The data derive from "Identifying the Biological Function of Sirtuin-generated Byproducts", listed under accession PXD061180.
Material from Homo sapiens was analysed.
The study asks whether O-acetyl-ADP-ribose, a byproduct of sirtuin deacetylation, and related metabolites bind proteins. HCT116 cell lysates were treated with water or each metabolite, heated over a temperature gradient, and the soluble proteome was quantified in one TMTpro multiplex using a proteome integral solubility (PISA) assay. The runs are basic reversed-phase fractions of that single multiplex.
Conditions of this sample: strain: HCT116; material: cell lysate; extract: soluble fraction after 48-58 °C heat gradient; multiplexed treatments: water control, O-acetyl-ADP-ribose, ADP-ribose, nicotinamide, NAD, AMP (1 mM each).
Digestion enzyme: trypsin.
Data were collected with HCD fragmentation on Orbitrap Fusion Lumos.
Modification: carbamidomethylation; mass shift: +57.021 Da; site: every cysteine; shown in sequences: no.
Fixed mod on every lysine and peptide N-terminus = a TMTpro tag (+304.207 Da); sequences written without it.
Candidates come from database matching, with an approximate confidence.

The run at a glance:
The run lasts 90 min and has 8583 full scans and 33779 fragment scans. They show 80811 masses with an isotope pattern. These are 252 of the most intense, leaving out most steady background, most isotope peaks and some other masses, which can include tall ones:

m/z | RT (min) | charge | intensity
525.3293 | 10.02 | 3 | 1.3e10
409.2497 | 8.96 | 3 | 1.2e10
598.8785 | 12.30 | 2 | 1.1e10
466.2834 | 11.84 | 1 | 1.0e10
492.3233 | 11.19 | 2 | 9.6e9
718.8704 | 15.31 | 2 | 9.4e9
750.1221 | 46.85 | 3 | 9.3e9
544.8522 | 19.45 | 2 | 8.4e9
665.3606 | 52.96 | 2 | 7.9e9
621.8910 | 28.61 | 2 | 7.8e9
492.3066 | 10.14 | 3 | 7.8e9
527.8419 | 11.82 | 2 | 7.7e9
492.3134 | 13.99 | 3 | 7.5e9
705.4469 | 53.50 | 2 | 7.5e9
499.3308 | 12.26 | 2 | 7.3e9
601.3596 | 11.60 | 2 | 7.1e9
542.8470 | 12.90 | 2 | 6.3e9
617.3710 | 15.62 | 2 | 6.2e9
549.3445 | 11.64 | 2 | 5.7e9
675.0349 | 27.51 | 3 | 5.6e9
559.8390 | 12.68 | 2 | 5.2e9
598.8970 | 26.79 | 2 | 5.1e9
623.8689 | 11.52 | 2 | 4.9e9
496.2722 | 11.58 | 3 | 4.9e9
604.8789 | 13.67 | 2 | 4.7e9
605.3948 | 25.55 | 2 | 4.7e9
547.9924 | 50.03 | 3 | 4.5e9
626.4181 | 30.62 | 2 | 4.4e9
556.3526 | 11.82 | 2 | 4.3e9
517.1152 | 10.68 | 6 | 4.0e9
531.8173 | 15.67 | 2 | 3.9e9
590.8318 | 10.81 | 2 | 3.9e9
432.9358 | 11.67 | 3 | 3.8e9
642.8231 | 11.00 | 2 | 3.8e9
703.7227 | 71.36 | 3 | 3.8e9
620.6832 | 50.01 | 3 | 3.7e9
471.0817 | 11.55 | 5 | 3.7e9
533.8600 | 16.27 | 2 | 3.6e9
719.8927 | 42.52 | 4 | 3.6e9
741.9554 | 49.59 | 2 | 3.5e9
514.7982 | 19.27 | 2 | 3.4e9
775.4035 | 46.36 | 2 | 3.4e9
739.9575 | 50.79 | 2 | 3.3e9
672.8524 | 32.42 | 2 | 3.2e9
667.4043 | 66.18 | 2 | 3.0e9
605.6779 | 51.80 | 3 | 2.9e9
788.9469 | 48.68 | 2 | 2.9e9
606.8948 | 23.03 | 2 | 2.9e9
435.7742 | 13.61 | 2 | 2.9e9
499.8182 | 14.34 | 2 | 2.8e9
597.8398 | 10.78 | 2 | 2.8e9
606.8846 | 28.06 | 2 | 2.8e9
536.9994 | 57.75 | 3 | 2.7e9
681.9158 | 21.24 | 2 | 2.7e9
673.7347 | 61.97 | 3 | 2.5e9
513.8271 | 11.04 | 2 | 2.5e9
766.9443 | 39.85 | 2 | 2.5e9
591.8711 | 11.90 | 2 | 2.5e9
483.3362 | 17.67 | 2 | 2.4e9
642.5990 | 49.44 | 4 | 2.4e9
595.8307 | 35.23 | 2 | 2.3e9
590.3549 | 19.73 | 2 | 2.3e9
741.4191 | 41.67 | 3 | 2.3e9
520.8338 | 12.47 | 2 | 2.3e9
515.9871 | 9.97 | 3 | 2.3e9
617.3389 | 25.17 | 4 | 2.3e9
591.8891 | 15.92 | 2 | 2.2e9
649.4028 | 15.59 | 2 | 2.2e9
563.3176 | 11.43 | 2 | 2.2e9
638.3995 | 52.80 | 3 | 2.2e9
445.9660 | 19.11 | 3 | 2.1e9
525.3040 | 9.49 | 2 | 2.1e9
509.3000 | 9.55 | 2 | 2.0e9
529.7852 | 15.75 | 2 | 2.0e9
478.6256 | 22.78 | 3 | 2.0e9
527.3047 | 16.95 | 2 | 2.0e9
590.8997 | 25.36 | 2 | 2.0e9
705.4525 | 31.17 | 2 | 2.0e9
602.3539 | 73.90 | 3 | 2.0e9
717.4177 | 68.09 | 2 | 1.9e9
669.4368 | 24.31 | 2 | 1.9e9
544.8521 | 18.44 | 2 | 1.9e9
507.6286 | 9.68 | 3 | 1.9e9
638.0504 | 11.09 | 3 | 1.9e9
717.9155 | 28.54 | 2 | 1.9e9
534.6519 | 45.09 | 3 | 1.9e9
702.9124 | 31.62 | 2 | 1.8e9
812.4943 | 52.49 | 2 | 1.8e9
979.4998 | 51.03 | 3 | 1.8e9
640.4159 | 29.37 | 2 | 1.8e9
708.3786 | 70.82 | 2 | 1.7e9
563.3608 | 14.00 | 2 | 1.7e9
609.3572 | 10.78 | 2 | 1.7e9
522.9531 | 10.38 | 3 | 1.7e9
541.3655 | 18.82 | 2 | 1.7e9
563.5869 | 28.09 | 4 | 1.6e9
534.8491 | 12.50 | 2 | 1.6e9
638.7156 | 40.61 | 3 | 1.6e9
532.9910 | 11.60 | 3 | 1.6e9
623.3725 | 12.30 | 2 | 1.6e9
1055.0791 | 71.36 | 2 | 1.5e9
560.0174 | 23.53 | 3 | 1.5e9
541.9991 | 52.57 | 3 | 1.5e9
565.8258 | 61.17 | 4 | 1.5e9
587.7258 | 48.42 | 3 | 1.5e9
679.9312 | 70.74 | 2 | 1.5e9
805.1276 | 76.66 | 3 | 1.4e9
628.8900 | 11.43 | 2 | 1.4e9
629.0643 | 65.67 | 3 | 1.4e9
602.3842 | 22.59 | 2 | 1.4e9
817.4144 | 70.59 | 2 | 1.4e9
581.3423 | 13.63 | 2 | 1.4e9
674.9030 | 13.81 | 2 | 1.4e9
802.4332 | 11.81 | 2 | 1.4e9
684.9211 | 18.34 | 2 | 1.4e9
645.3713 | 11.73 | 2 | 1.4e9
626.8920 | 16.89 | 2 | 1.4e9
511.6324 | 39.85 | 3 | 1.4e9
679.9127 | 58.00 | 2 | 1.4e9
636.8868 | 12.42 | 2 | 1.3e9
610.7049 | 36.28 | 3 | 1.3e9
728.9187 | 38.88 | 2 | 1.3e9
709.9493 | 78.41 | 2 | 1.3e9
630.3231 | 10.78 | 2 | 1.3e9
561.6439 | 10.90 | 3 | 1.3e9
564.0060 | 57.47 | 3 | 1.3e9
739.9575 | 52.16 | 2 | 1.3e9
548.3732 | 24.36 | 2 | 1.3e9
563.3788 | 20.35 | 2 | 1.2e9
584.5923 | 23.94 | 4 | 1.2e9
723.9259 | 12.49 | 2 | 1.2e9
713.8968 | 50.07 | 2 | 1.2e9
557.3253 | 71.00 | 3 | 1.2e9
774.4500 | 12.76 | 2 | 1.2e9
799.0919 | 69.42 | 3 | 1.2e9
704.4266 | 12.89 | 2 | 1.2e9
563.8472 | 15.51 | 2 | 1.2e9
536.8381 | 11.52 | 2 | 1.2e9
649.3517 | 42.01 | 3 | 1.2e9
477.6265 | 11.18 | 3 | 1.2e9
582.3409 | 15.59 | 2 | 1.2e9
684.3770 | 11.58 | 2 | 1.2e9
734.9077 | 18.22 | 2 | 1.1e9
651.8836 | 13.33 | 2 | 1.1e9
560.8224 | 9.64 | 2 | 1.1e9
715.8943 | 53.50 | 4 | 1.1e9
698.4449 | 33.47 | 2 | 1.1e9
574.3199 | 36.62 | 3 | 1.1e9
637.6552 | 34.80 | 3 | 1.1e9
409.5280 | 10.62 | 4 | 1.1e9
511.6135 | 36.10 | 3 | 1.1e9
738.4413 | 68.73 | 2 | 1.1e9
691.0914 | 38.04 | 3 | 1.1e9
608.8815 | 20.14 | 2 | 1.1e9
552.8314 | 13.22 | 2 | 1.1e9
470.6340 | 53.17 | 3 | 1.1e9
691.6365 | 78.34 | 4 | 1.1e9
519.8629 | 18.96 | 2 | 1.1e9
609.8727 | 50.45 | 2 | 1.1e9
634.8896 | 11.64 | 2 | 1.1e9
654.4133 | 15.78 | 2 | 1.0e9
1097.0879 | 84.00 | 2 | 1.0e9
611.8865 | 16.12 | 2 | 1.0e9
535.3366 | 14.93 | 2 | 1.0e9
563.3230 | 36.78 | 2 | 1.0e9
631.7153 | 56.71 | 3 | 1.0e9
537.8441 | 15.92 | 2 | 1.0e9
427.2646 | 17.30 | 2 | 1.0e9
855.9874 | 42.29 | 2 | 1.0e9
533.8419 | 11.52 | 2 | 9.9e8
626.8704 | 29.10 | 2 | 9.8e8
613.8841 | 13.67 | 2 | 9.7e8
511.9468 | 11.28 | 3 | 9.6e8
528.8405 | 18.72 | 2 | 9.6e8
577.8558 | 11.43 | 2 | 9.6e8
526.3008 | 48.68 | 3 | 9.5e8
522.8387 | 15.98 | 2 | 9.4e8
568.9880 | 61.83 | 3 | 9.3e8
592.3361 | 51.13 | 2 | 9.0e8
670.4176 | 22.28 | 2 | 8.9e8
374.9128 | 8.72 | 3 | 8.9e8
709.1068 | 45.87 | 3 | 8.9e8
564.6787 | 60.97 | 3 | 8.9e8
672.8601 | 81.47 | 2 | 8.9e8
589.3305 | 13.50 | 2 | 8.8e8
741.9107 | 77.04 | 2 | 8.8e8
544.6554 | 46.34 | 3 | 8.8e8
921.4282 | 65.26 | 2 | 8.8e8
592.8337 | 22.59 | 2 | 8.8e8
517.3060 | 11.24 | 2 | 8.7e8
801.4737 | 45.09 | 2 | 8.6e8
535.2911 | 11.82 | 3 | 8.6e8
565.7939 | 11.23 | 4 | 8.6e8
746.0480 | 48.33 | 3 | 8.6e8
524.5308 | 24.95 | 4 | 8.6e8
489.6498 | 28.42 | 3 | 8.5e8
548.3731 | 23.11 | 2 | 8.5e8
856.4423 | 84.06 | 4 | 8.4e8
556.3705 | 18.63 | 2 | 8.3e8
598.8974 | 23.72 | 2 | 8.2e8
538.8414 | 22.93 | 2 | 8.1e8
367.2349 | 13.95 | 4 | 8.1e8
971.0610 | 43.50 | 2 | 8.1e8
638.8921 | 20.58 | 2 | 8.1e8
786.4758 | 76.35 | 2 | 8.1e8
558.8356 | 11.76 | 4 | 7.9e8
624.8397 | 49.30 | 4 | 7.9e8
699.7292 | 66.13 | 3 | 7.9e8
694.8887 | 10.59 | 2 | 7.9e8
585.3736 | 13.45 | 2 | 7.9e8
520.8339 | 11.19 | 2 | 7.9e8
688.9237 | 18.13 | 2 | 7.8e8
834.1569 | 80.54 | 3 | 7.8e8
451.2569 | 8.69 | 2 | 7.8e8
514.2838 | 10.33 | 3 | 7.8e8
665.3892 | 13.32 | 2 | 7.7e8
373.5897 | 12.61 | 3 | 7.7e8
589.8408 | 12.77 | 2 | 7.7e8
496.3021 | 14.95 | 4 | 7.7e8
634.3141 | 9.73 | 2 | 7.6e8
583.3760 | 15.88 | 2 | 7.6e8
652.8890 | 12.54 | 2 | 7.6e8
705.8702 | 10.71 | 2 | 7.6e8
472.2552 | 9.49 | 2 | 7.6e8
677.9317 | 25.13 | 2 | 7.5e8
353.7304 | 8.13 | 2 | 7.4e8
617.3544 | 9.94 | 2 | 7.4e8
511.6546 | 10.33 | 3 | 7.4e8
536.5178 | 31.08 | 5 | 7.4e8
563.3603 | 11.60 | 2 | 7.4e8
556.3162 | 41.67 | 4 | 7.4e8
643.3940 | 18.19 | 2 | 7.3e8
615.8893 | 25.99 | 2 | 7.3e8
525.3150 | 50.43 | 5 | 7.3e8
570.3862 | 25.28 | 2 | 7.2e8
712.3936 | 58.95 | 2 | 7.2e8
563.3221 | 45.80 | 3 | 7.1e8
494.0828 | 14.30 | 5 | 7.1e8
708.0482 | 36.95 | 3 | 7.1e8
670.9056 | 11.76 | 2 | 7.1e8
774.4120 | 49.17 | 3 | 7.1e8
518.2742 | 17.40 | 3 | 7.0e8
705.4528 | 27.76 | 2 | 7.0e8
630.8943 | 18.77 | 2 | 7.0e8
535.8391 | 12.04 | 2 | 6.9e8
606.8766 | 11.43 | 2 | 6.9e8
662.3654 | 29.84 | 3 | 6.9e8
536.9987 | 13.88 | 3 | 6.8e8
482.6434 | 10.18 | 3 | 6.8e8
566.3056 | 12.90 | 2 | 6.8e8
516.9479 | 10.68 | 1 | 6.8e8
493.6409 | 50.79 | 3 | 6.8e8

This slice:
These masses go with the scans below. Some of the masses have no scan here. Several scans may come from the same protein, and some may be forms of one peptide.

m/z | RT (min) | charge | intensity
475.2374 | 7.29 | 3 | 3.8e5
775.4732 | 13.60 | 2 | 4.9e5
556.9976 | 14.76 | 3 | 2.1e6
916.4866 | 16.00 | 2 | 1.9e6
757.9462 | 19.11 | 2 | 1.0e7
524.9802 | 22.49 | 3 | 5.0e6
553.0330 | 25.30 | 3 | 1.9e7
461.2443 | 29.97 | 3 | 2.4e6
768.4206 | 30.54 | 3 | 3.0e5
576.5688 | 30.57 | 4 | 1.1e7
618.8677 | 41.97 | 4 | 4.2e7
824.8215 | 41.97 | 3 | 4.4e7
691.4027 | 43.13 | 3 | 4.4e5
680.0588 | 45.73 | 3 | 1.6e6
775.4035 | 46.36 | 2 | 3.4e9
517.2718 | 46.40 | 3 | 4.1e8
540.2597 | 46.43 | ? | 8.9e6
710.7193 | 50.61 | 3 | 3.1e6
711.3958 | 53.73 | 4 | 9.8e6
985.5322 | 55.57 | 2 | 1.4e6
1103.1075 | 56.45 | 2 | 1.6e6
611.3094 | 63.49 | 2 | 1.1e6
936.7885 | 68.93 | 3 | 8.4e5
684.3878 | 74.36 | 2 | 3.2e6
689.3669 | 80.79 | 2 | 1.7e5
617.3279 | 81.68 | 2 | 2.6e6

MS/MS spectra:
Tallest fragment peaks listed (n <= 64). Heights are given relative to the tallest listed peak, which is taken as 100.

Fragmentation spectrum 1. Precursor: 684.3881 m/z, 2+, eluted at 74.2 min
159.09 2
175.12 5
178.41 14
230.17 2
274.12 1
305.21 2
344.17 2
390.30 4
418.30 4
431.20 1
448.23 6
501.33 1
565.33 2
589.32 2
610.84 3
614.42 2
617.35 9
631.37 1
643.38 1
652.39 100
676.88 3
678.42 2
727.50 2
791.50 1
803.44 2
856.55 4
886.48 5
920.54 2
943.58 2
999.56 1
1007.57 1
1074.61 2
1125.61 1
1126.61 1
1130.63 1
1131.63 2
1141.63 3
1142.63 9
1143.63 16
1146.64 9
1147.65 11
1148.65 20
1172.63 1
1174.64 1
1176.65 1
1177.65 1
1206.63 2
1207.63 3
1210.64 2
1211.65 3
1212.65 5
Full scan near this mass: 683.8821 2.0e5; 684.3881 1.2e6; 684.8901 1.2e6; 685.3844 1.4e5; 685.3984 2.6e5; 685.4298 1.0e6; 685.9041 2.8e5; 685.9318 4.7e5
Ions assigned: 159.09 = Imm-W | 175.12 = y1+ | 305.21 = intact tag | 344.17 = y2-NH3+ | 390.30 = a1+ | 418.30 = b1+ | 431.20 = y3-NH3+ | 448.23 = y3+ | 501.33 = b2-CH4SO+ | 565.33 = b2+ | 614.42 = b3-CH4SO+ | 652.39 = parent-CH4SO++ | 678.42 = b3+ | 727.50 = b4-CH4SO+ | 791.50 = b4+ | 803.44 = y6+ | 856.55 = b5-CH4SO+ | 886.48 = y7-CH4SO+ | 920.54 = b5+ | 943.58 = b6-CH4SO+ | 1007.57 = b6+
Possible sequences:
1. LM(+15.99)LLESWR (90%)
From: Crooked neck-like protein 1 (CRNKL1, Q9BZJ0)

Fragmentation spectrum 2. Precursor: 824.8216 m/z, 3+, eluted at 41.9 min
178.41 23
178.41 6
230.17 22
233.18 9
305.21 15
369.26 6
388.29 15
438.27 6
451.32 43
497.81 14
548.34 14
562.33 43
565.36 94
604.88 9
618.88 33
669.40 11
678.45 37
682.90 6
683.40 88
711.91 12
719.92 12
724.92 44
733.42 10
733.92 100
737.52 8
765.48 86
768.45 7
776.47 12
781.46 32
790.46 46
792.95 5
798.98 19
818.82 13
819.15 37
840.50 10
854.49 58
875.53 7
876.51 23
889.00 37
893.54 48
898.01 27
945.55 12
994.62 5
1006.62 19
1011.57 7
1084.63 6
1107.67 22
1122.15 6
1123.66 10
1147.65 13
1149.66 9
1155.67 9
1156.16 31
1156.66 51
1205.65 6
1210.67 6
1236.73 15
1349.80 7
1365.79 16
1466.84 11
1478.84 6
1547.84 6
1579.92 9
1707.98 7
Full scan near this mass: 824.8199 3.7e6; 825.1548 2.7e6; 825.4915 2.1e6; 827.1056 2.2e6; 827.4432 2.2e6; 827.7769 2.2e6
Ions assigned: 305.21 = intact tag | 369.26 = b1++ | 438.27 = y5-H2O++ | 451.32 = y1+ | 497.81 = b3++ | 548.34 = y2-NH3+ | 562.33 = b4++ | 565.36 = y2+ | 618.88 = b5++ | 678.45 = y3+ | 683.40 = b6++ | 724.92 = b7-H2O++ | 733.92 = b7++ | 737.52 = b1+ | 765.48 = y4+ | 781.46 = b8-H2O++ | 790.46 = b8++ | 818.82 = parent-H2O+++ | 819.15 = parent-NH3+++ | 854.49 = b9++ | 875.53 = y5-H2O+ | 876.51 = y5-NH3+ | 889.00 = b10-H2O++ | 893.54 = y5+ | 898.01 = b10++ | 945.55 = b11-H2O++ | 994.62 = b3+ | 1006.62 = y6+ | 1011.57 = b12++ | 1107.67 = y7+ | 1123.66 = b4+ | 1236.73 = parent++ | 1349.80 = y9+ | 1365.79 = b6+ | 1466.84 = b7+ | 1478.84 = y10+ | 1579.92 = b8+ | 1707.98 = b9+
Possible sequences:
1. KQEELETLQSINK (99%)
From: Calcium-binding and coiled-coil domain-containing protein 2 (CALCOCO2, Q13137)

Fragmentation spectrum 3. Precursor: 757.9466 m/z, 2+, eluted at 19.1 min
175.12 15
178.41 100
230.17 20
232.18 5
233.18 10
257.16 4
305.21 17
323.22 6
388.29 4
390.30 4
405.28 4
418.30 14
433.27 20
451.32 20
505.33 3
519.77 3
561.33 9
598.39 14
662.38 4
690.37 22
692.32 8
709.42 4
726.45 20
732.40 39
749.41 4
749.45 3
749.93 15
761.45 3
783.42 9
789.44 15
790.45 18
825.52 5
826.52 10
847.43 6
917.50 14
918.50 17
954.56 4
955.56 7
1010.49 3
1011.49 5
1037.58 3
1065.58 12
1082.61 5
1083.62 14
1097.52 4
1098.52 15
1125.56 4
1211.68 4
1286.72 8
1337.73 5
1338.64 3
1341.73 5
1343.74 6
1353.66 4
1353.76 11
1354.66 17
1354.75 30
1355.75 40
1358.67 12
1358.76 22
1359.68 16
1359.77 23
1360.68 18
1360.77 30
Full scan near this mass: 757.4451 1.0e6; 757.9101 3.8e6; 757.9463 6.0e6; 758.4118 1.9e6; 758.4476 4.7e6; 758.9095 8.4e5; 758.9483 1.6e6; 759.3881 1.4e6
Ions assigned: 305.21 = intact tag | 405.28 = a1+ | 433.27 = b1+ | 451.32 = y1+ | 561.33 = b2+ | 598.39 = y2+ | 662.38 = a3+ | 690.37 = b3+ | 709.42 = y3-NH3+ | 726.45 = y3+ | 761.45 = a4+ | 789.44 = b4+ | 825.52 = y4+ | 917.50 = b5+ | 954.56 = y5+ | 1082.61 = y6+
Possible sequences:
1. QQEVQFK (99%)
From: Calcium-binding and coiled-coil domain-containing protein 2 (CALCOCO2, Q13137)

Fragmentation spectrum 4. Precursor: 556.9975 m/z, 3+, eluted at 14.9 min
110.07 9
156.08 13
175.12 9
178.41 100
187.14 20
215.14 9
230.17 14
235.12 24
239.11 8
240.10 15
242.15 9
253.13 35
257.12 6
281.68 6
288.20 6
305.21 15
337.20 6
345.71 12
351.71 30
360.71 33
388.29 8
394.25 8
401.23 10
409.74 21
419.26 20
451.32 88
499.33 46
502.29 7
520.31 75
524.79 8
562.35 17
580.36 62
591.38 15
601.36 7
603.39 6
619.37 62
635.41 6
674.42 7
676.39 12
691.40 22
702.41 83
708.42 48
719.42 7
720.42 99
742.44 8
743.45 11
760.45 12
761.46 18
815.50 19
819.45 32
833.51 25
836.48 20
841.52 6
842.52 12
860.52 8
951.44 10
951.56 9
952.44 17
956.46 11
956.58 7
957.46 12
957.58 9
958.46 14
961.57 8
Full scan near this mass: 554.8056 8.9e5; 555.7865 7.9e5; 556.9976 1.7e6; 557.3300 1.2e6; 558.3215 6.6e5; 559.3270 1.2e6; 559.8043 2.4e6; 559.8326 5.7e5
Ions assigned: 187.14 = internal-TI-CO | 215.14 = internal-TI | 242.15 = internal-IQ | 257.12 = internal-QQ | 281.68 = y2-H2O++ | 305.21 = intact tag | 345.71 = y3-H2O++ | 409.74 = y4-H2O++ | 419.26 = b1+ | 451.32 = y1+ | 502.29 = b2-H2O+ | 520.31 = b2+ | 562.35 = y2-H2O+ | 580.36 = y2+ | 591.38 = a3+ | 601.36 = b3-H2O+ | 619.37 = b3+ | 691.40 = y3-NH3+ | 702.41 = b4-H2O+ | 708.42 = y3+ | 720.42 = b4+ | 815.50 = b5-H2O+ | 819.45 = y4-NH3+ | 833.51 = b5+ | 836.48 = y4+ | 961.57 = b6+
Possible sequences:
1. NTVTIQQEK (99%)
From: Spindle assembly abnormal protein 6 homolog (SASS6, Q6UVJ0)

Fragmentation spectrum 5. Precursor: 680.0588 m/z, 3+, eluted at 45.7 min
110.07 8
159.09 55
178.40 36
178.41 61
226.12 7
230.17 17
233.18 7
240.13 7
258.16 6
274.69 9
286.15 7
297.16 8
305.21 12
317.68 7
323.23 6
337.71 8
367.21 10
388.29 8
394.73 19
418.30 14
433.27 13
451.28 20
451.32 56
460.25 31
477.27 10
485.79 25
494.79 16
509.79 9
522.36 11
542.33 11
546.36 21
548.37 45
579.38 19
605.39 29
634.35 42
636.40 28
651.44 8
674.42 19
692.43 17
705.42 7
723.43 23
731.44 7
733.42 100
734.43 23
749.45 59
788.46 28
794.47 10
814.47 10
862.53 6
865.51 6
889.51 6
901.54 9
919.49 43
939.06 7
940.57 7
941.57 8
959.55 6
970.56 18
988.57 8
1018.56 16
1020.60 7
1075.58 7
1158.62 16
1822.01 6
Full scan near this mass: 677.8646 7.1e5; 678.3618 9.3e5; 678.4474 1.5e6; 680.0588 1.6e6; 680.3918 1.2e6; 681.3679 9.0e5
Ions assigned: 159.09 = Imm-W | 258.16 = internal-VW-CO | 274.69 = y2++ | 286.15 = internal-VW | 305.21 = intact tag | 337.71 = y4-H2O++ | 451.32 = y1+ | 548.37 = y2+ | 605.39 = y3+ | 634.35 = b3+ | 674.42 = y4-H2O+ | 692.43 = y4+ | 705.42 = a4+ | 731.44 = y5-H2O+ | 733.42 = b4+ | 749.45 = y5+ | 862.53 = y6+ | 919.49 = b5+ | 1018.56 = b6+ | 1020.60 = y8+ | 1075.58 = b7+ | 1158.62 = b8-H2O+
Possible sequences:
1. NSQVWVGTIGSGPK (99%)
From: Fanconi anemia group J protein (BRIP1, Q9BX63)

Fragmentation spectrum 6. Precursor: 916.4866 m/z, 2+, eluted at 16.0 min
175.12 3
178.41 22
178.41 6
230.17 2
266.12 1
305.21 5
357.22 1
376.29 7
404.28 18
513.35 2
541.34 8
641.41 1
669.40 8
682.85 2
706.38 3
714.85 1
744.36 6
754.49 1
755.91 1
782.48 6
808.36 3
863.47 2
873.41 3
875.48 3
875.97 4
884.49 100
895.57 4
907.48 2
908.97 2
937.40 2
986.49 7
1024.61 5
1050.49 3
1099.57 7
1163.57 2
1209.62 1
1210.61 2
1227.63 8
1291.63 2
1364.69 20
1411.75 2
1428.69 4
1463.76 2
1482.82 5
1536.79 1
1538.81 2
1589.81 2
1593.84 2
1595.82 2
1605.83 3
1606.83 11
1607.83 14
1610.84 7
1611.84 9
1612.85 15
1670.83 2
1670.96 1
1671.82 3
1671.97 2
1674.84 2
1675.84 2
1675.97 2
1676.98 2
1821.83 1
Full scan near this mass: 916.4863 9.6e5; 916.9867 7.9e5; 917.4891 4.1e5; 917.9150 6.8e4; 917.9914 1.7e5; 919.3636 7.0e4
Ions assigned: 175.12 = y1+ | 305.21 = intact tag | 357.22 = y3-CH4SO+ | 376.29 = a1+ | 404.28 = b1+ | 513.35 = a2+ | 541.34 = b2+ | 641.41 = a3+ | 669.40 = b3+ | 682.85 = y12-CH4SO++ | 706.38 = b10++ | 714.85 = y12++ | 744.36 = y7-CH4SO+ | 754.49 = a4+ | 755.91 = b11++ | 782.48 = b4+ | 808.36 = y7+ | 873.41 = y8-CH4SO+ | 884.49 = parent-CH4SO++ | 895.57 = b5+ | 907.48 = parent-H2O++ | 937.40 = y8+ | 986.49 = y9-CH4SO+ | 1024.61 = b6+ | 1050.49 = y9+ | 1099.57 = y10-CH4SO+ | 1163.57 = y10+ | 1227.63 = y11-CH4SO+ | 1291.63 = y11+ | 1364.69 = y12-CH4SO+ | 1411.75 = b10+ | 1428.69 = y12+
Possible sequences:
1. VHQILEGSNEVM(+15.99)R (99%)
From: Isobutyryl-CoA dehydrogenase, mitochondrial (ACAD8, Q9UKU7)

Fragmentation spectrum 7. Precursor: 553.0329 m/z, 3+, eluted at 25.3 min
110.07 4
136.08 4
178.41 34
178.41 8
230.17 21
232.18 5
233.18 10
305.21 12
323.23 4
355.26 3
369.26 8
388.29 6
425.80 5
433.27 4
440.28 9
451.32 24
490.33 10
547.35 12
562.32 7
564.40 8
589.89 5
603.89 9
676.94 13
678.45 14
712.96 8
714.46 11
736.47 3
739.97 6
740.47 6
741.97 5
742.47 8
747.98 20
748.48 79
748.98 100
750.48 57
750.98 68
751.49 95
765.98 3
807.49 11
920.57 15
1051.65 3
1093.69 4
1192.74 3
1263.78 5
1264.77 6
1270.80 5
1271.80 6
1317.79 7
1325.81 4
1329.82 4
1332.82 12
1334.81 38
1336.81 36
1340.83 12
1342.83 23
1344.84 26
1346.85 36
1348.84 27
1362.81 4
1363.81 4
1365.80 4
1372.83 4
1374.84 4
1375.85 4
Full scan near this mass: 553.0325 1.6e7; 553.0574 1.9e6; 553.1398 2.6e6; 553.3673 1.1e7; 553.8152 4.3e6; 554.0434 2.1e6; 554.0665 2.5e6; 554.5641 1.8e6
Ions assigned: 305.21 = intact tag | 369.26 = b1++ | 425.80 = b2++ | 451.32 = y1+ | 490.33 = b3++ | 547.35 = b5++ | 564.40 = y2+ | 603.89 = b6++ | 678.45 = y4+ | 807.49 = y5+ | 920.57 = y6+ | 1093.69 = b5+
Possible sequences:
1. KLEGGIK (65%)
From: Nucleosome-remodeling factor subunit BPTF (BPTF, Q12830), if the peptide is right

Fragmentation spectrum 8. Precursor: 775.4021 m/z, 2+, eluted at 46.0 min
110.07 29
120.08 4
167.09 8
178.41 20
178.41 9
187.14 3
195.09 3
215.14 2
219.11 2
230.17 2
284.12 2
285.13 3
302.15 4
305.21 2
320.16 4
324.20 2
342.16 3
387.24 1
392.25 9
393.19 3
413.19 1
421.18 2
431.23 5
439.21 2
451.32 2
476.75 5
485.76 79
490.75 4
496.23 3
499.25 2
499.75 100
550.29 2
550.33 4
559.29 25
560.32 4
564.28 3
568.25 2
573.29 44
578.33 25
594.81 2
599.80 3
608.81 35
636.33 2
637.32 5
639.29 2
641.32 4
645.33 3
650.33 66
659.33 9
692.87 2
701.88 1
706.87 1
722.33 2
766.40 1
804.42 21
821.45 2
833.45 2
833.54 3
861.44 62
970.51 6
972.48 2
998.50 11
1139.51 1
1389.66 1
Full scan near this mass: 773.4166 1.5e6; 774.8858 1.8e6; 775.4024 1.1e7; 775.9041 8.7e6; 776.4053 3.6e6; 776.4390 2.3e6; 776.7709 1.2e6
Ions assigned: 110.07 = Imm-H | 120.08 = Imm-F | 167.09 = internal-GH-CO | 195.09 = internal-GH | 215.14 = y2-H2O+ | 219.11 = internal-FA | 284.12 = internal-PEG | 285.13 = internal-HF | 302.15 = internal-FAT-H2O | 305.21 = intact tag | 320.16 = internal-FAT | 342.16 = internal-GHF | 392.25 = b1+ | 413.19 = internal-GHFA | 421.18 = internal-PEGH | 490.75 = b6-H2O++ | 499.75 = b6++ | 550.33 = a2+ | 560.32 = b2-H2O+ | 564.28 = b7-H2O++ | 568.25 = internal-PEGHF | 573.29 = b7++ | 578.33 = b2+ | 599.80 = b8-H2O++ | 608.81 = b8++ | 639.29 = internal-PEGHFA | 650.33 = b9-H2O++ | 659.33 = b9++ | 706.87 = b10-H2O++ | 766.40 = parent-H2O++ | 804.42 = b4+ | 833.45 = a5+ | 861.44 = b5+ | 970.51 = a6+ | 972.48 = y9+ | 998.50 = b6+
Possible sequences:
1. SWPEGHFATIT (99%)
From: Activator of 90 kDa heat shock protein ATPase homolog 1 (AHSA1, O95433)

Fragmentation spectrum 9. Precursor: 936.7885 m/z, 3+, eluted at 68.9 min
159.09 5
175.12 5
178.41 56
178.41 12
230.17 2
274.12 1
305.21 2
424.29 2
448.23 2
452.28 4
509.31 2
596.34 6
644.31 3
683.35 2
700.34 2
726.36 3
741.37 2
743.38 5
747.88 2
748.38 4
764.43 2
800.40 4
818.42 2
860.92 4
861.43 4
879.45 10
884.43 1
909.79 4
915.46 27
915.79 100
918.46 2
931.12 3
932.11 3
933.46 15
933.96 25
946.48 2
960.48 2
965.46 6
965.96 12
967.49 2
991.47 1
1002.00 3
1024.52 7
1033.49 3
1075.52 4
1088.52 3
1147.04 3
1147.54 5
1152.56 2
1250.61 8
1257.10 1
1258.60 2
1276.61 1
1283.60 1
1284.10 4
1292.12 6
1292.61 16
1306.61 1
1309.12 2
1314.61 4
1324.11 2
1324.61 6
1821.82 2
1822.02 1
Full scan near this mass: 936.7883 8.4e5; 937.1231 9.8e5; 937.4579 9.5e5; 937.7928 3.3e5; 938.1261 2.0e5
Ions assigned: 159.09 = Imm-W | 175.12 = y1+ | 305.21 = intact tag | 424.29 = a1+ | 448.23 = y3+ | 452.28 = b1+ | 509.31 = b2+ | 596.34 = b3+ | 726.36 = y6-NH3+ | 743.38 = y6+ | 747.88 = b10++ | 748.38 = b10++ isotope | 764.43 = b5+ | 860.92 = b12++ | 861.43 = b12++ isotope | 879.45 = b6+ | 915.46 = parent-CH4SO+++ | 931.12 = parent-NH3+++ | 933.46 = y15-CH4SO++ | 933.96 = y15-CH4SO++ isotope | 965.46 = y15++ | 965.96 = y15++ isotope | 991.47 = y8+ | 1024.52 = y9-CH4SO+ | 1033.49 = b15++ | 1088.52 = y9+ | 1152.56 = b8+ | 1250.61 = y11-CH4SO+ | 1309.12 = b20-NH3++ | 1314.61 = y11+
Possible sequences:
1. FGSPADSWWRPEPTM(+15.99)PPTSWR (99%)
From: ATP-dependent RNA helicase DHX30 (DHX30, Q7L2E3)

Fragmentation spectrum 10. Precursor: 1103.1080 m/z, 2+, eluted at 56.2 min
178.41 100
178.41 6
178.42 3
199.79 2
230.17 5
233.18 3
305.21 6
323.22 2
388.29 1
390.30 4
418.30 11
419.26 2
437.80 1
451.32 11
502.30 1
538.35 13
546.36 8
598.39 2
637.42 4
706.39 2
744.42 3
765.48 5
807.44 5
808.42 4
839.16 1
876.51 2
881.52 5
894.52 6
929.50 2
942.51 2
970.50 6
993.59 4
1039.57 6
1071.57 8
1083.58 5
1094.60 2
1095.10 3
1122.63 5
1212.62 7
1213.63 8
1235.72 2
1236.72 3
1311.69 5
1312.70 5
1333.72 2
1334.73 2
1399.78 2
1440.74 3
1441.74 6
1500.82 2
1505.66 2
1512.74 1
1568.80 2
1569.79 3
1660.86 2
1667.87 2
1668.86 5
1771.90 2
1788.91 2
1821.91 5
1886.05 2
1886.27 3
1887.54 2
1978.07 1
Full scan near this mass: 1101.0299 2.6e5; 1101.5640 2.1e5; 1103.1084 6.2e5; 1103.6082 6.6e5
Ions assigned: 305.21 = intact tag | 390.30 = a1+ | 418.30 = b1+ | 451.32 = y1+ | 538.35 = y2+ | 546.36 = b2+ | 637.42 = y3+ | 706.39 = b3+ | 765.48 = y4+ | 807.44 = b4+ | 876.51 = y5-H2O+ | 894.52 = y5+ | 942.51 = a5+ | 970.50 = b5+ | 993.59 = y6+ | 1083.58 = b6+ | 1094.60 = parent-NH3++ | 1095.10 = parent-NH3++ isotope | 1122.63 = y7+ | 1212.62 = b7+ | 1213.63 = b7+ isotope | 1235.72 = y8+ | 1236.72 = y8+ isotope | 1311.69 = b8+ | 1312.70 = b8+ isotope | 1440.74 = b9+ | 1568.80 = b10+ | 1569.79 = b10+ isotope | 1667.87 = b11+
Possible sequences:
1. LQCTYIEVEQVSK (99%)
From: Secernin-2 (SCRN2, Q96FV2)

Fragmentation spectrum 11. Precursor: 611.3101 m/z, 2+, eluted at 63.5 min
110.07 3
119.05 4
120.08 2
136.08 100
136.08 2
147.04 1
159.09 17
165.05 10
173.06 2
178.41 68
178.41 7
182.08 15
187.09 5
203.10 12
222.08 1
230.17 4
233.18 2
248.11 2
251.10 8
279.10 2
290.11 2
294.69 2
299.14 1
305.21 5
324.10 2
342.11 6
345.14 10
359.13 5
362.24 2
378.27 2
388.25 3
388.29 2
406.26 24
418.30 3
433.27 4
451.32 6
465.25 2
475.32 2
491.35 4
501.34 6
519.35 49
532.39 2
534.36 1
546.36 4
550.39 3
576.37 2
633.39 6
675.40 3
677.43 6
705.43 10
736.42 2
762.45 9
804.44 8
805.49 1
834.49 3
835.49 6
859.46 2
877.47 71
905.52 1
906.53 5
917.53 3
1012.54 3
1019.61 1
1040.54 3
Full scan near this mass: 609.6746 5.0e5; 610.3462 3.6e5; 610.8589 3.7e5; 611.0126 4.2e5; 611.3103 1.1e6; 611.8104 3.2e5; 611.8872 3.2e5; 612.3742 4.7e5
Ions assigned: 136.08 = Imm-Y | 159.09 = Imm-W | 173.06 = internal-GD | 182.08 = y1+ | 251.10 = internal-DY-CO | 279.10 = internal-DY | 305.21 = intact tag | 345.14 = y2+ | 359.13 = internal-WGD | 378.27 = a1+ | 406.26 = b1+ | 491.35 = a2+ | 501.34 = b2-H2O+ | 519.35 = b2+ | 677.43 = a3+ | 705.43 = b3+ | 762.45 = b4+ | 859.46 = b5-H2O+ | 877.47 = b5+ | 1012.54 = a6+ | 1040.54 = b6+
Possible sequences:
1. TLWGDYY (99%)
From: Elongation factor-like GTPase 1 (EFL1, Q7Z2Z2)

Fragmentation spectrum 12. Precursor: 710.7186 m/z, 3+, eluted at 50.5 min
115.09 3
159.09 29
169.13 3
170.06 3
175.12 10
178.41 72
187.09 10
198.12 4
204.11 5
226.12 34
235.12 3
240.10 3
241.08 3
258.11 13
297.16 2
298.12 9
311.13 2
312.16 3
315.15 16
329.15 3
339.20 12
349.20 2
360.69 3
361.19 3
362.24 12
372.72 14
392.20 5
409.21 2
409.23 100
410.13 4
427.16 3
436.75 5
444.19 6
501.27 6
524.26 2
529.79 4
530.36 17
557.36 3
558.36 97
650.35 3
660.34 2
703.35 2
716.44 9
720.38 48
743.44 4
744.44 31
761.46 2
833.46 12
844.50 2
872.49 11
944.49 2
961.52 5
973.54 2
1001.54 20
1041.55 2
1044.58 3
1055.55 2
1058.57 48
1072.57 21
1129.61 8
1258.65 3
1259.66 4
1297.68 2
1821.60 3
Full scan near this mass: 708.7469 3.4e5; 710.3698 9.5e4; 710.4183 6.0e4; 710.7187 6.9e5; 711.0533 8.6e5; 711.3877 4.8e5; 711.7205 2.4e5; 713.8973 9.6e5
Ions assigned: 159.09 = Imm-W | 175.12 = y1+ | 198.12 = internal-PQ-CO | 226.12 = internal-PQ | 235.12 = internal-PH | 240.10 = internal-QE-H2O | 258.11 = internal-QE | 297.16 = internal-APQ | 311.13 = internal-QEA-H2O | 312.16 = internal-PVD | 315.15 = internal-WQ | 329.15 = internal-QEA | 339.20 = internal-PQL | 360.69 = y6++ | 362.24 = b1+ | 392.20 = y3-NH3+ | 409.21 = internal-PVDP | 409.23 = y3+ | 444.19 = internal-WQE | 524.26 = y4+ | 529.79 = y9++ | 530.36 = a3+ | 558.36 = b3+ | 650.35 = internal-PQLPVD | 703.35 = y6-NH3+ | 716.44 = a4+ | 720.38 = y6+ | 744.44 = b4+ | 833.46 = y7+ | 844.50 = a5+ | 872.49 = b5+ | 944.49 = y8-NH3+ | 961.52 = y8+ | 973.54 = a6+ | 1001.54 = b6+ | 1041.55 = y9-NH3+ | 1044.58 = a7+ | 1055.55 = b7-NH3+ | 1058.57 = y9+ | 1072.57 = b7+ | 1129.61 = y10+ | 1258.65 = y11+ | 1259.66 = y11+ isotope | 1297.68 = b9+
Possible sequences:
1. GPVWQEAPQLPVDPHR (99%)
From: ATP-dependent RNA helicase DHX30 (DHX30, Q7L2E3)

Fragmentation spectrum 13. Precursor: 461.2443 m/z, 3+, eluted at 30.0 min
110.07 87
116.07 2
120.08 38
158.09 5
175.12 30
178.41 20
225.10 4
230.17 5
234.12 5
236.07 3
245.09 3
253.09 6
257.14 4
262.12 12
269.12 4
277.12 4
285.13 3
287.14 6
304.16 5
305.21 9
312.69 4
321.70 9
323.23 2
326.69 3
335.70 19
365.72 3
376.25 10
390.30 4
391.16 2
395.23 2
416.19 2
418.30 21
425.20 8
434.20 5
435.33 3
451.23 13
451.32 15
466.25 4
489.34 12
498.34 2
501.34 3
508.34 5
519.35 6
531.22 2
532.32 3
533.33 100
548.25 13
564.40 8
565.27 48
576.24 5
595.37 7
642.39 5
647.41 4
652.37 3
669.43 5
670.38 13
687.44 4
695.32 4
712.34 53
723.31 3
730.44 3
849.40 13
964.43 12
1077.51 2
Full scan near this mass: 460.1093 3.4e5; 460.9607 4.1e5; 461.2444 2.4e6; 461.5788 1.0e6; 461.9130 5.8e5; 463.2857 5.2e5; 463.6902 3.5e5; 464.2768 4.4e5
Ions assigned: 110.07 = Imm-H | 120.08 = Imm-F | 158.09 = y1-NH3+ | 175.12 = y1+ | 225.10 = internal-DH-CO | 234.12 = internal-FN-CO | 253.09 = internal-DH | 257.14 = internal-HF-CO | 262.12 = internal-FN | 277.12 = internal-FE | 285.13 = internal-HF | 287.14 = y2-NH3+ | 304.16 = y2+ | 305.21 = intact tag | 326.69 = b3-H2O++ | 335.70 = b3++ | 390.30 = a1+ | 391.16 = internal-NFE | 418.30 = b1+ | 425.20 = y6++ | 434.20 = y3-NH3+ | 451.23 = y3+ | 466.25 = b5++ | 533.33 = b2+ | 548.25 = y4-NH3+ | 565.27 = y4+ | 642.39 = a3+ | 652.37 = b3-H2O+ | 670.38 = b3+ | 695.32 = y5-NH3+ | 712.34 = y5+ | 849.40 = y6+ | 964.43 = y7+
Possible sequences:
1. LDHFNFER (99%)
From: Dipeptidyl peptidase 2 (DPP7, Q9UHL4)

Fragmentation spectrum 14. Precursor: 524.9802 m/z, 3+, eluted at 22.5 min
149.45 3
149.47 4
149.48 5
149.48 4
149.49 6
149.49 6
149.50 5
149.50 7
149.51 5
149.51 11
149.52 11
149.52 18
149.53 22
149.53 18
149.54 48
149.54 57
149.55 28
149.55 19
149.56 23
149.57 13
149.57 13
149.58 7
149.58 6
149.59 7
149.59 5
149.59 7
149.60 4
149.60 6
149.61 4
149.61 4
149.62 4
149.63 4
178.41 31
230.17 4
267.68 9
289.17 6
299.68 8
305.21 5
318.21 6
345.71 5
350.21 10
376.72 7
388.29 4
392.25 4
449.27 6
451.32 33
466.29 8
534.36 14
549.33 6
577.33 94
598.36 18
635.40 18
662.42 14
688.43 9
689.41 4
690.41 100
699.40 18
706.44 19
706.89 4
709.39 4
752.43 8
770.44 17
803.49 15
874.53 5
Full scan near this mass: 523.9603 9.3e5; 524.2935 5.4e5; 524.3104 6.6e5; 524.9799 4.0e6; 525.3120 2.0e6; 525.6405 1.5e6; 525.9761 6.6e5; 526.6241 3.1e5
Ions assigned: 267.68 = y2-CH4SO++ | 299.68 = y2++ | 305.21 = intact tag | 318.21 = y3-CH4SO++ | 350.21 = y3++ | 376.72 = y4-H2O++ | 392.25 = b1+ | 449.27 = b2+ | 451.32 = y1+ | 534.36 = y2-CH4SO+ | 549.33 = a3+ | 577.33 = b3+ | 598.36 = y2+ | 635.40 = y3-CH4SO+ | 662.42 = a4+ | 690.41 = b4+ | 699.40 = y3+ | 706.44 = y4-CH4SO+ | 752.43 = y4-H2O+ | 770.44 = y4+ | 803.49 = b5+ | 874.53 = b6+
Possible sequences:
1. SGQLIATM(+15.99)K (99%)
From: Elongation factor-like GTPase 1 (EFL1, Q7Z2Z2)

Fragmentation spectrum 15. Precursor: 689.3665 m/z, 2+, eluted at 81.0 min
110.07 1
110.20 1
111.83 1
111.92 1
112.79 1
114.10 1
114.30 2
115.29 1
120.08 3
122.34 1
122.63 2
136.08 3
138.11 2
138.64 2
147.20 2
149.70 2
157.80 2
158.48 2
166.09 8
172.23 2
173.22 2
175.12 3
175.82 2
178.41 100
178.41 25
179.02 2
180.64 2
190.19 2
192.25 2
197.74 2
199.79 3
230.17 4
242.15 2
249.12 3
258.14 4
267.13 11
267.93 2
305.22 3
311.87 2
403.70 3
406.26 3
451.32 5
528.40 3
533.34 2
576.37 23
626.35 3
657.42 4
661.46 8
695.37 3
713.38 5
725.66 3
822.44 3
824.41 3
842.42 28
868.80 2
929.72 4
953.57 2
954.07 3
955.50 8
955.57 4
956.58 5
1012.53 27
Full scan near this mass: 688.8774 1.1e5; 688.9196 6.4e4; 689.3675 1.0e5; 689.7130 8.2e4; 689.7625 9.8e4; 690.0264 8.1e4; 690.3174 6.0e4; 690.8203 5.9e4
Ions assigned: 120.08 = Imm-F | 166.09 = y1+ | 249.12 = y2-H2O+ | 258.14 = internal-GVT | 267.13 = y2+ | 305.22 = intact tag | 626.35 = b3+ | 695.37 = b4-H2O+ | 713.38 = b4+ | 824.41 = b5-H2O+ | 842.42 = b5+ | 955.50 = b6+ | 1012.53 = b7+
Possible sequences:
1. SFSSELGVTF (99%)
From: Fanconi anemia group J protein (BRIP1, Q9BX63)

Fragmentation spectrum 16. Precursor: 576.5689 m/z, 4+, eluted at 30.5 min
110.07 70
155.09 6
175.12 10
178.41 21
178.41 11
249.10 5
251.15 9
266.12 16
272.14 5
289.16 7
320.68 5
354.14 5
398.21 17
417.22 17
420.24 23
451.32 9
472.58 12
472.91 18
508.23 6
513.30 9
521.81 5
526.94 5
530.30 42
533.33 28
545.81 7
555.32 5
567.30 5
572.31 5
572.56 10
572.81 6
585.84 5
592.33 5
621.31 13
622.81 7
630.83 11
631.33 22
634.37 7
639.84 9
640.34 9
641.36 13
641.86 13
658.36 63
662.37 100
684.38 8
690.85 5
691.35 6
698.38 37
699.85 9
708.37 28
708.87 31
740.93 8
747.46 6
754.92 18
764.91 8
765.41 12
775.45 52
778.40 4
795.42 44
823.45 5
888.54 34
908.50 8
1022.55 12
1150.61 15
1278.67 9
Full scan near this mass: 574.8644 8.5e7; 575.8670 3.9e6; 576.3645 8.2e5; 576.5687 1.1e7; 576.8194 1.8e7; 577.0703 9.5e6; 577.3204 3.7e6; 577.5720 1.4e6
Ions assigned: 110.07 = Imm-H | 175.12 = y1+ | 251.15 = internal-LH | 266.12 = internal-HQ | 272.14 = y2-NH3+ | 289.16 = y2+ | 398.21 = y6++ | 417.22 = y3+ | 420.24 = b1+ | 472.58 = y11+++ | 472.91 = y11+++ isotope | 508.23 = internal-HQQN | 513.30 = b6++ | 530.30 = y4+ | 533.33 = b2+ | 567.30 = y9-NH3++ | 572.31 = parent-NH3++++ | 572.56 = parent-NH3++++ isotope | 572.81 = parent-NH3++++ 2nd isotope | 631.33 = y10-NH3++ | 634.37 = a3+ | 639.84 = y10++ | 640.34 = y10++ isotope | 641.36 = b8++ | 641.86 = b8++ isotope | 658.36 = y5+ | 662.37 = b3+ | 698.38 = b9++ | 699.85 = y11-NH3++ | 708.37 = y11++ | 708.87 = y11++ isotope | 747.46 = a4+ | 754.92 = b10++ | 764.91 = y12++ | 765.41 = y12++ isotope | 775.45 = b4+ | 778.40 = y6-NH3+ | 795.42 = y6+ | 823.45 = b11++ | 888.54 = b5+ | 908.50 = y7+ | 1022.55 = y8+ | 1150.61 = y9+ | 1278.67 = y10+
Possible sequences:
1. DLEILHQQNIHQLQNR (99%)
From: Spindle assembly abnormal protein 6 homolog (SASS6, Q6UVJ0)

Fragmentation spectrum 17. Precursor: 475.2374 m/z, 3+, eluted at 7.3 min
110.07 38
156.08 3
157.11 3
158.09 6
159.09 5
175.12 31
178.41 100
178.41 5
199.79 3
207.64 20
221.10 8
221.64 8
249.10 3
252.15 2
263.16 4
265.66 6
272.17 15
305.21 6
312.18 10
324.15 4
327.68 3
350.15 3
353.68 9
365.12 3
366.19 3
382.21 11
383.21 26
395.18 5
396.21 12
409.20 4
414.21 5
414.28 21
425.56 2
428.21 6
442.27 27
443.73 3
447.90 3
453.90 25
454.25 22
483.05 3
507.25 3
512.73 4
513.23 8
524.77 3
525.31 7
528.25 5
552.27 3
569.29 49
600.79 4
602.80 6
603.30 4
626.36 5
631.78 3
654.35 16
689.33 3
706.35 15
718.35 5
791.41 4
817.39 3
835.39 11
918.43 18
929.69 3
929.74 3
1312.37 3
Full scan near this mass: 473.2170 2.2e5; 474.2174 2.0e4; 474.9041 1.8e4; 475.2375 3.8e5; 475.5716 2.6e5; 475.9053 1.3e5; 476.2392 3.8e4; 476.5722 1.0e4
Ions assigned: 110.07 = Imm-H | 157.11 = y1-H2O+ | 158.09 = y1-NH3+ | 159.09 = Imm-W | 175.12 = y1+ | 221.64 = b1++ | 305.21 = intact tag | 312.18 = y2+ | 324.15 = internal-HW | 353.68 = y5++ | 366.19 = y3-NH3+ | 383.21 = y3+ | 395.18 = internal-HWA | 409.20 = y6-H2O++ | 414.28 = a1+ | 428.21 = b4++ | 442.27 = b1+ | 453.90 = parent-CH4SO+++ | 525.31 = b2-CH4SO+ | 552.27 = y4-NH3+ | 569.29 = y4+ | 654.35 = b3-CH4SO+ | 689.33 = y5-NH3+ | 706.35 = y5+ | 718.35 = b3+ | 791.41 = b4-CH4SO+ | 817.39 = y6-H2O+ | 835.39 = y6+ | 918.43 = y7-CH4SO+
Possible sequences:
1. HM(+15.99)EHWAHR (99%)
From: TIMELESS-interacting protein (TIPIN, Q9BVW5)

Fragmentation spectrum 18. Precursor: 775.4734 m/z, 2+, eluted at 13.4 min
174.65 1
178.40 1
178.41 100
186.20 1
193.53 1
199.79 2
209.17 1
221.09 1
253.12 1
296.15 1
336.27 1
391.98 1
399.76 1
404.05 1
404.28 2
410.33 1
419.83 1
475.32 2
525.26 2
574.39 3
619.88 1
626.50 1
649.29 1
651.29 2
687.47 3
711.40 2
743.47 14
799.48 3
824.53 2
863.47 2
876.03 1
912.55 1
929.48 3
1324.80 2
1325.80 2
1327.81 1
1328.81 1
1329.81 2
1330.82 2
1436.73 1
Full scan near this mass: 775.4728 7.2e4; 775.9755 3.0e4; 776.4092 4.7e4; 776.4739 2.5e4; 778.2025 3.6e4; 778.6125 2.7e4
Ions assigned: 404.28 = b1+ | 475.32 = b2+ | 574.39 = b3+ | 687.47 = b4+ | 743.47 = parent-CH4SO++ | 799.48 = y4-CH4SO+ | 824.53 = b5+ | 863.47 = y4+
Possible sequences:
1. VAVIHQM(+15.99)K (75%)
From: Elongation factor-like GTPase 1 (EFL1, Q7Z2Z2), if the peptide is right

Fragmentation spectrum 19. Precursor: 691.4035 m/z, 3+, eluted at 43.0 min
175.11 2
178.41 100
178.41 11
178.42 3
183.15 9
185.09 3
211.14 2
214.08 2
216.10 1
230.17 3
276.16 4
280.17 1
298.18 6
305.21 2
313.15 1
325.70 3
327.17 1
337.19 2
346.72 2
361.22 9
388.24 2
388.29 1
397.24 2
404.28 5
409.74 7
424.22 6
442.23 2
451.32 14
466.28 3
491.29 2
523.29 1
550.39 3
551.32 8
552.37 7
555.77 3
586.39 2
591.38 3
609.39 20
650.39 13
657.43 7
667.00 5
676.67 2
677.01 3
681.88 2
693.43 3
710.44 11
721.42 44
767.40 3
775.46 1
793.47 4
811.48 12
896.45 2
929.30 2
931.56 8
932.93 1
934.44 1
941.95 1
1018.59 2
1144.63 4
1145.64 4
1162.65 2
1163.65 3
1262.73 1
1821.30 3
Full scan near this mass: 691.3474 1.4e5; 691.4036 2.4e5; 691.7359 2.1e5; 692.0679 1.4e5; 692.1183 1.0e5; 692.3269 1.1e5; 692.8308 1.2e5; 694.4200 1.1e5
Ions assigned: 280.17 = internal-PIS-H2O | 298.18 = internal-PIS | 305.21 = intact tag | 346.72 = y4-H2O++ | 397.24 = y5-H2O++ | 404.28 = b1+ | 442.23 = internal-PISGS | 451.32 = y1+ | 551.32 = b2+ | 552.37 = y2+ | 586.39 = b3-CH4SO+ | 591.38 = y3-H2O+ | 609.39 = y3+ | 650.39 = b3+ | 657.43 = b4-CH4SO+ | 693.43 = a4+ | 710.44 = y4+ | 721.42 = b4+ | 793.47 = y5-H2O+ | 811.48 = y5+ | 931.56 = b6+ | 1018.59 = b7+ | 1144.63 = b9-H2O+ | 1145.64 = b9-H2O+ isotope | 1162.65 = b9+ | 1163.65 = b9+ isotope
Possible sequences:
1. VM(+15.99)VAPISGSVTTGTK (99%)
From: Nucleosome-remodeling factor subunit BPTF (BPTF, Q12830)

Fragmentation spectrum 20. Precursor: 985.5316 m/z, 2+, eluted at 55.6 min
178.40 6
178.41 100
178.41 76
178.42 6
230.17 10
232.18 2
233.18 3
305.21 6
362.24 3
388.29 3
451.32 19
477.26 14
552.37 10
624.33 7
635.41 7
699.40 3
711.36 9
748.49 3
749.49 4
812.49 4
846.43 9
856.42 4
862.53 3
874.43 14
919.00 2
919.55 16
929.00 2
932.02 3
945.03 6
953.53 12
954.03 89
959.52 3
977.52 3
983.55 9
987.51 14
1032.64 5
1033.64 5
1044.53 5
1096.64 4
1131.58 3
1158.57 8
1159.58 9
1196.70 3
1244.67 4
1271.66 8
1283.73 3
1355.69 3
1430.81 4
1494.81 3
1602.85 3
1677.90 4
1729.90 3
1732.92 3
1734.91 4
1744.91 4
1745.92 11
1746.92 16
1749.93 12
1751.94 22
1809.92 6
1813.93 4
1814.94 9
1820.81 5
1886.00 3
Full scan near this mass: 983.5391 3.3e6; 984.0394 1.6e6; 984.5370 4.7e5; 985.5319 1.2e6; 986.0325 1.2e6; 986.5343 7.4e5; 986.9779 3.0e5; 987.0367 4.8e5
Ions assigned: 305.21 = intact tag | 362.24 = b1+ | 451.32 = y1+ | 477.26 = b2+ | 552.37 = y2+ | 624.33 = b3+ | 635.41 = y3-CH4SO+ | 699.40 = y3+ | 711.36 = b4+ | 748.49 = y4-CH4SO+ | 812.49 = y4+ | 846.43 = a5+ | 856.42 = b5-H2O+ | 862.53 = y5-CH4SO+ | 874.43 = b5+ | 919.55 = y6-CH4SO+ | 953.53 = parent-CH4SO++ | 959.52 = a6+ | 983.55 = y6+ | 987.51 = b6+ | 1032.64 = y7-CH4SO+ | 1033.64 = y7-CH4SO+ isotope | 1044.53 = b7+ | 1096.64 = y7+ | 1158.57 = b8+ | 1159.58 = b8+ isotope | 1271.66 = b9+
Possible sequences:
1. GDFSYIGNLM(+15.99)TK (99%)
From: Condensin complex subunit 3 (NCAPG, Q9BPX3)

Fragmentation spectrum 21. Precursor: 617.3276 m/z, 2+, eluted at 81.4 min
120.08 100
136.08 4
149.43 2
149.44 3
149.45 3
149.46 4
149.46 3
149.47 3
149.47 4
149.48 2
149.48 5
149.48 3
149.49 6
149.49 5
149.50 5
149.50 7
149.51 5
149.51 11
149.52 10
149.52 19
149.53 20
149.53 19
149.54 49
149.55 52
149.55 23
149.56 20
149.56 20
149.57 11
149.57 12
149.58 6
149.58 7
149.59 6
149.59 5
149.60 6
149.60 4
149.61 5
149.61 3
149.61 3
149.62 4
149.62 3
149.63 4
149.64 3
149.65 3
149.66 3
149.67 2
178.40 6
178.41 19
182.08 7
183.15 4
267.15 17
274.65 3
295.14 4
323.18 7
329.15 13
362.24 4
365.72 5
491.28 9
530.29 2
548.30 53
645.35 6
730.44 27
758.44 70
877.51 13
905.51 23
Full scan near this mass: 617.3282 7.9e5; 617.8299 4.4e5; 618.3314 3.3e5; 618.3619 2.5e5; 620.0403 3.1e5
Ions assigned: 120.08 = Imm-F | 136.08 = Imm-Y | 182.08 = y1+ | 329.15 = y2+ | 362.24 = b1+ | 491.28 = b2+ | 530.29 = b3-H2O+ | 548.30 = b3+ | 645.35 = b4+ | 730.44 = a5+ | 758.44 = b5+ | 877.51 = a6+ | 905.51 = b6+
Possible sequences:
1. GEGPIFFY (99%)
From: Dipeptidyl peptidase 2 (DPP7, Q9UHL4)

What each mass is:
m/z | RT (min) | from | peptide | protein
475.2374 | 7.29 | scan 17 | HM(+15.99)EHWAHR | TIPIN
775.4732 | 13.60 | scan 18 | VAVIHQM(+15.99)K (uncertain) | EFL1, if the peptide is right
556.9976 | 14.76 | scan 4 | NTVTIQQEK | SASS6
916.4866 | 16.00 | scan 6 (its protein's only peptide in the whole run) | VHQILEGSNEVM(+15.99)R | ACAD8 (rests on one peptide)
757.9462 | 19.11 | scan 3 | QQEVQFK | CALCOCO2
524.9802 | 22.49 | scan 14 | SGQLIATM(+15.99)K | EFL1
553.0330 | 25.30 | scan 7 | KLEGGIK (uncertain) | BPTF, if the peptide is right
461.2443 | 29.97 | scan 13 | LDHFNFER | DPP7
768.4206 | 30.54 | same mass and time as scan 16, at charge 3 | DLEILHQQNIHQLQNR | SASS6
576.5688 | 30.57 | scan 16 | DLEILHQQNIHQLQNR | SASS6
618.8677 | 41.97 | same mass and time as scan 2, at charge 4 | KQEELETLQSINK | CALCOCO2
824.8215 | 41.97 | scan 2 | KQEELETLQSINK | CALCOCO2
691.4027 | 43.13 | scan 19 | VM(+15.99)VAPISGSVTTGTK | BPTF
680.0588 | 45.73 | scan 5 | NSQVWVGTIGSGPK | BRIP1
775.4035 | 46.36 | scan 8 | SWPEGHFATIT | AHSA1
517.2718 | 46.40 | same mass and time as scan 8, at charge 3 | SWPEGHFATIT | AHSA1
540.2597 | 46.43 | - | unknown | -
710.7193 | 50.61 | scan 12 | GPVWQEAPQLPVDPHR | DHX30
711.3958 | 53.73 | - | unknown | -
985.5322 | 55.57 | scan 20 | GDFSYIGNLM(+15.99)TK | NCAPG
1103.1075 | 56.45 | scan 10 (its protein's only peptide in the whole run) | LQCTYIEVEQVSK | SCRN2 (rests on one peptide)
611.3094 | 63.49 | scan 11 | TLWGDYY | EFL1
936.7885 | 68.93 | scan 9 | FGSPADSWWRPEPTM(+15.99)PPTSWR | DHX30
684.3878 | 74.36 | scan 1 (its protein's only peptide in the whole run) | LM(+15.99)LLESWR | CRNKL1 (rests on one peptide)
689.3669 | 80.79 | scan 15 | SFSSELGVTF | BRIP1
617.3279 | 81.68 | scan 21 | GEGPIFFY | DPP7

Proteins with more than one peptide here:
- Scans 2 and 3: 2 peptides of Calcium-binding and coiled-coil domain-containing protein 2 (CALCOCO2, Q13137). These scans cover residues 88-94 and 180-192 of its 446 residues.
- Scans 4 and 16: 2 peptides of Spindle assembly abnormal protein 6 homolog (SASS6, Q6UVJ0). These scans cover residues 238-253 and 405-413 of its 657 residues.
- Scans 5 and 15: 2 peptides of Fanconi anemia group J protein (BRIP1, Q9BX63). These scans cover residues 622-631 and 643-656 of its 1249 residues.
- Scans 9 and 12: 2 peptides of ATP-dependent RNA helicase DHX30 (DHX30, Q7L2E3). These scans cover residues 146-166 and 425-440 of its 1194 residues.
- Scans 11 and 14: 2 peptides of Elongation factor-like GTPase 1 (EFL1, Q7Z2Z2). These scans cover residues 266-272 and 958-966 of its 1120 residues. Scan 18 may belong here too.
- Scans 13 and 21: 2 peptides of Dipeptidyl peptidase 2 (DPP7, Q9UHL4). These scans cover residues 40-47 and 67-74 of its 492 residues.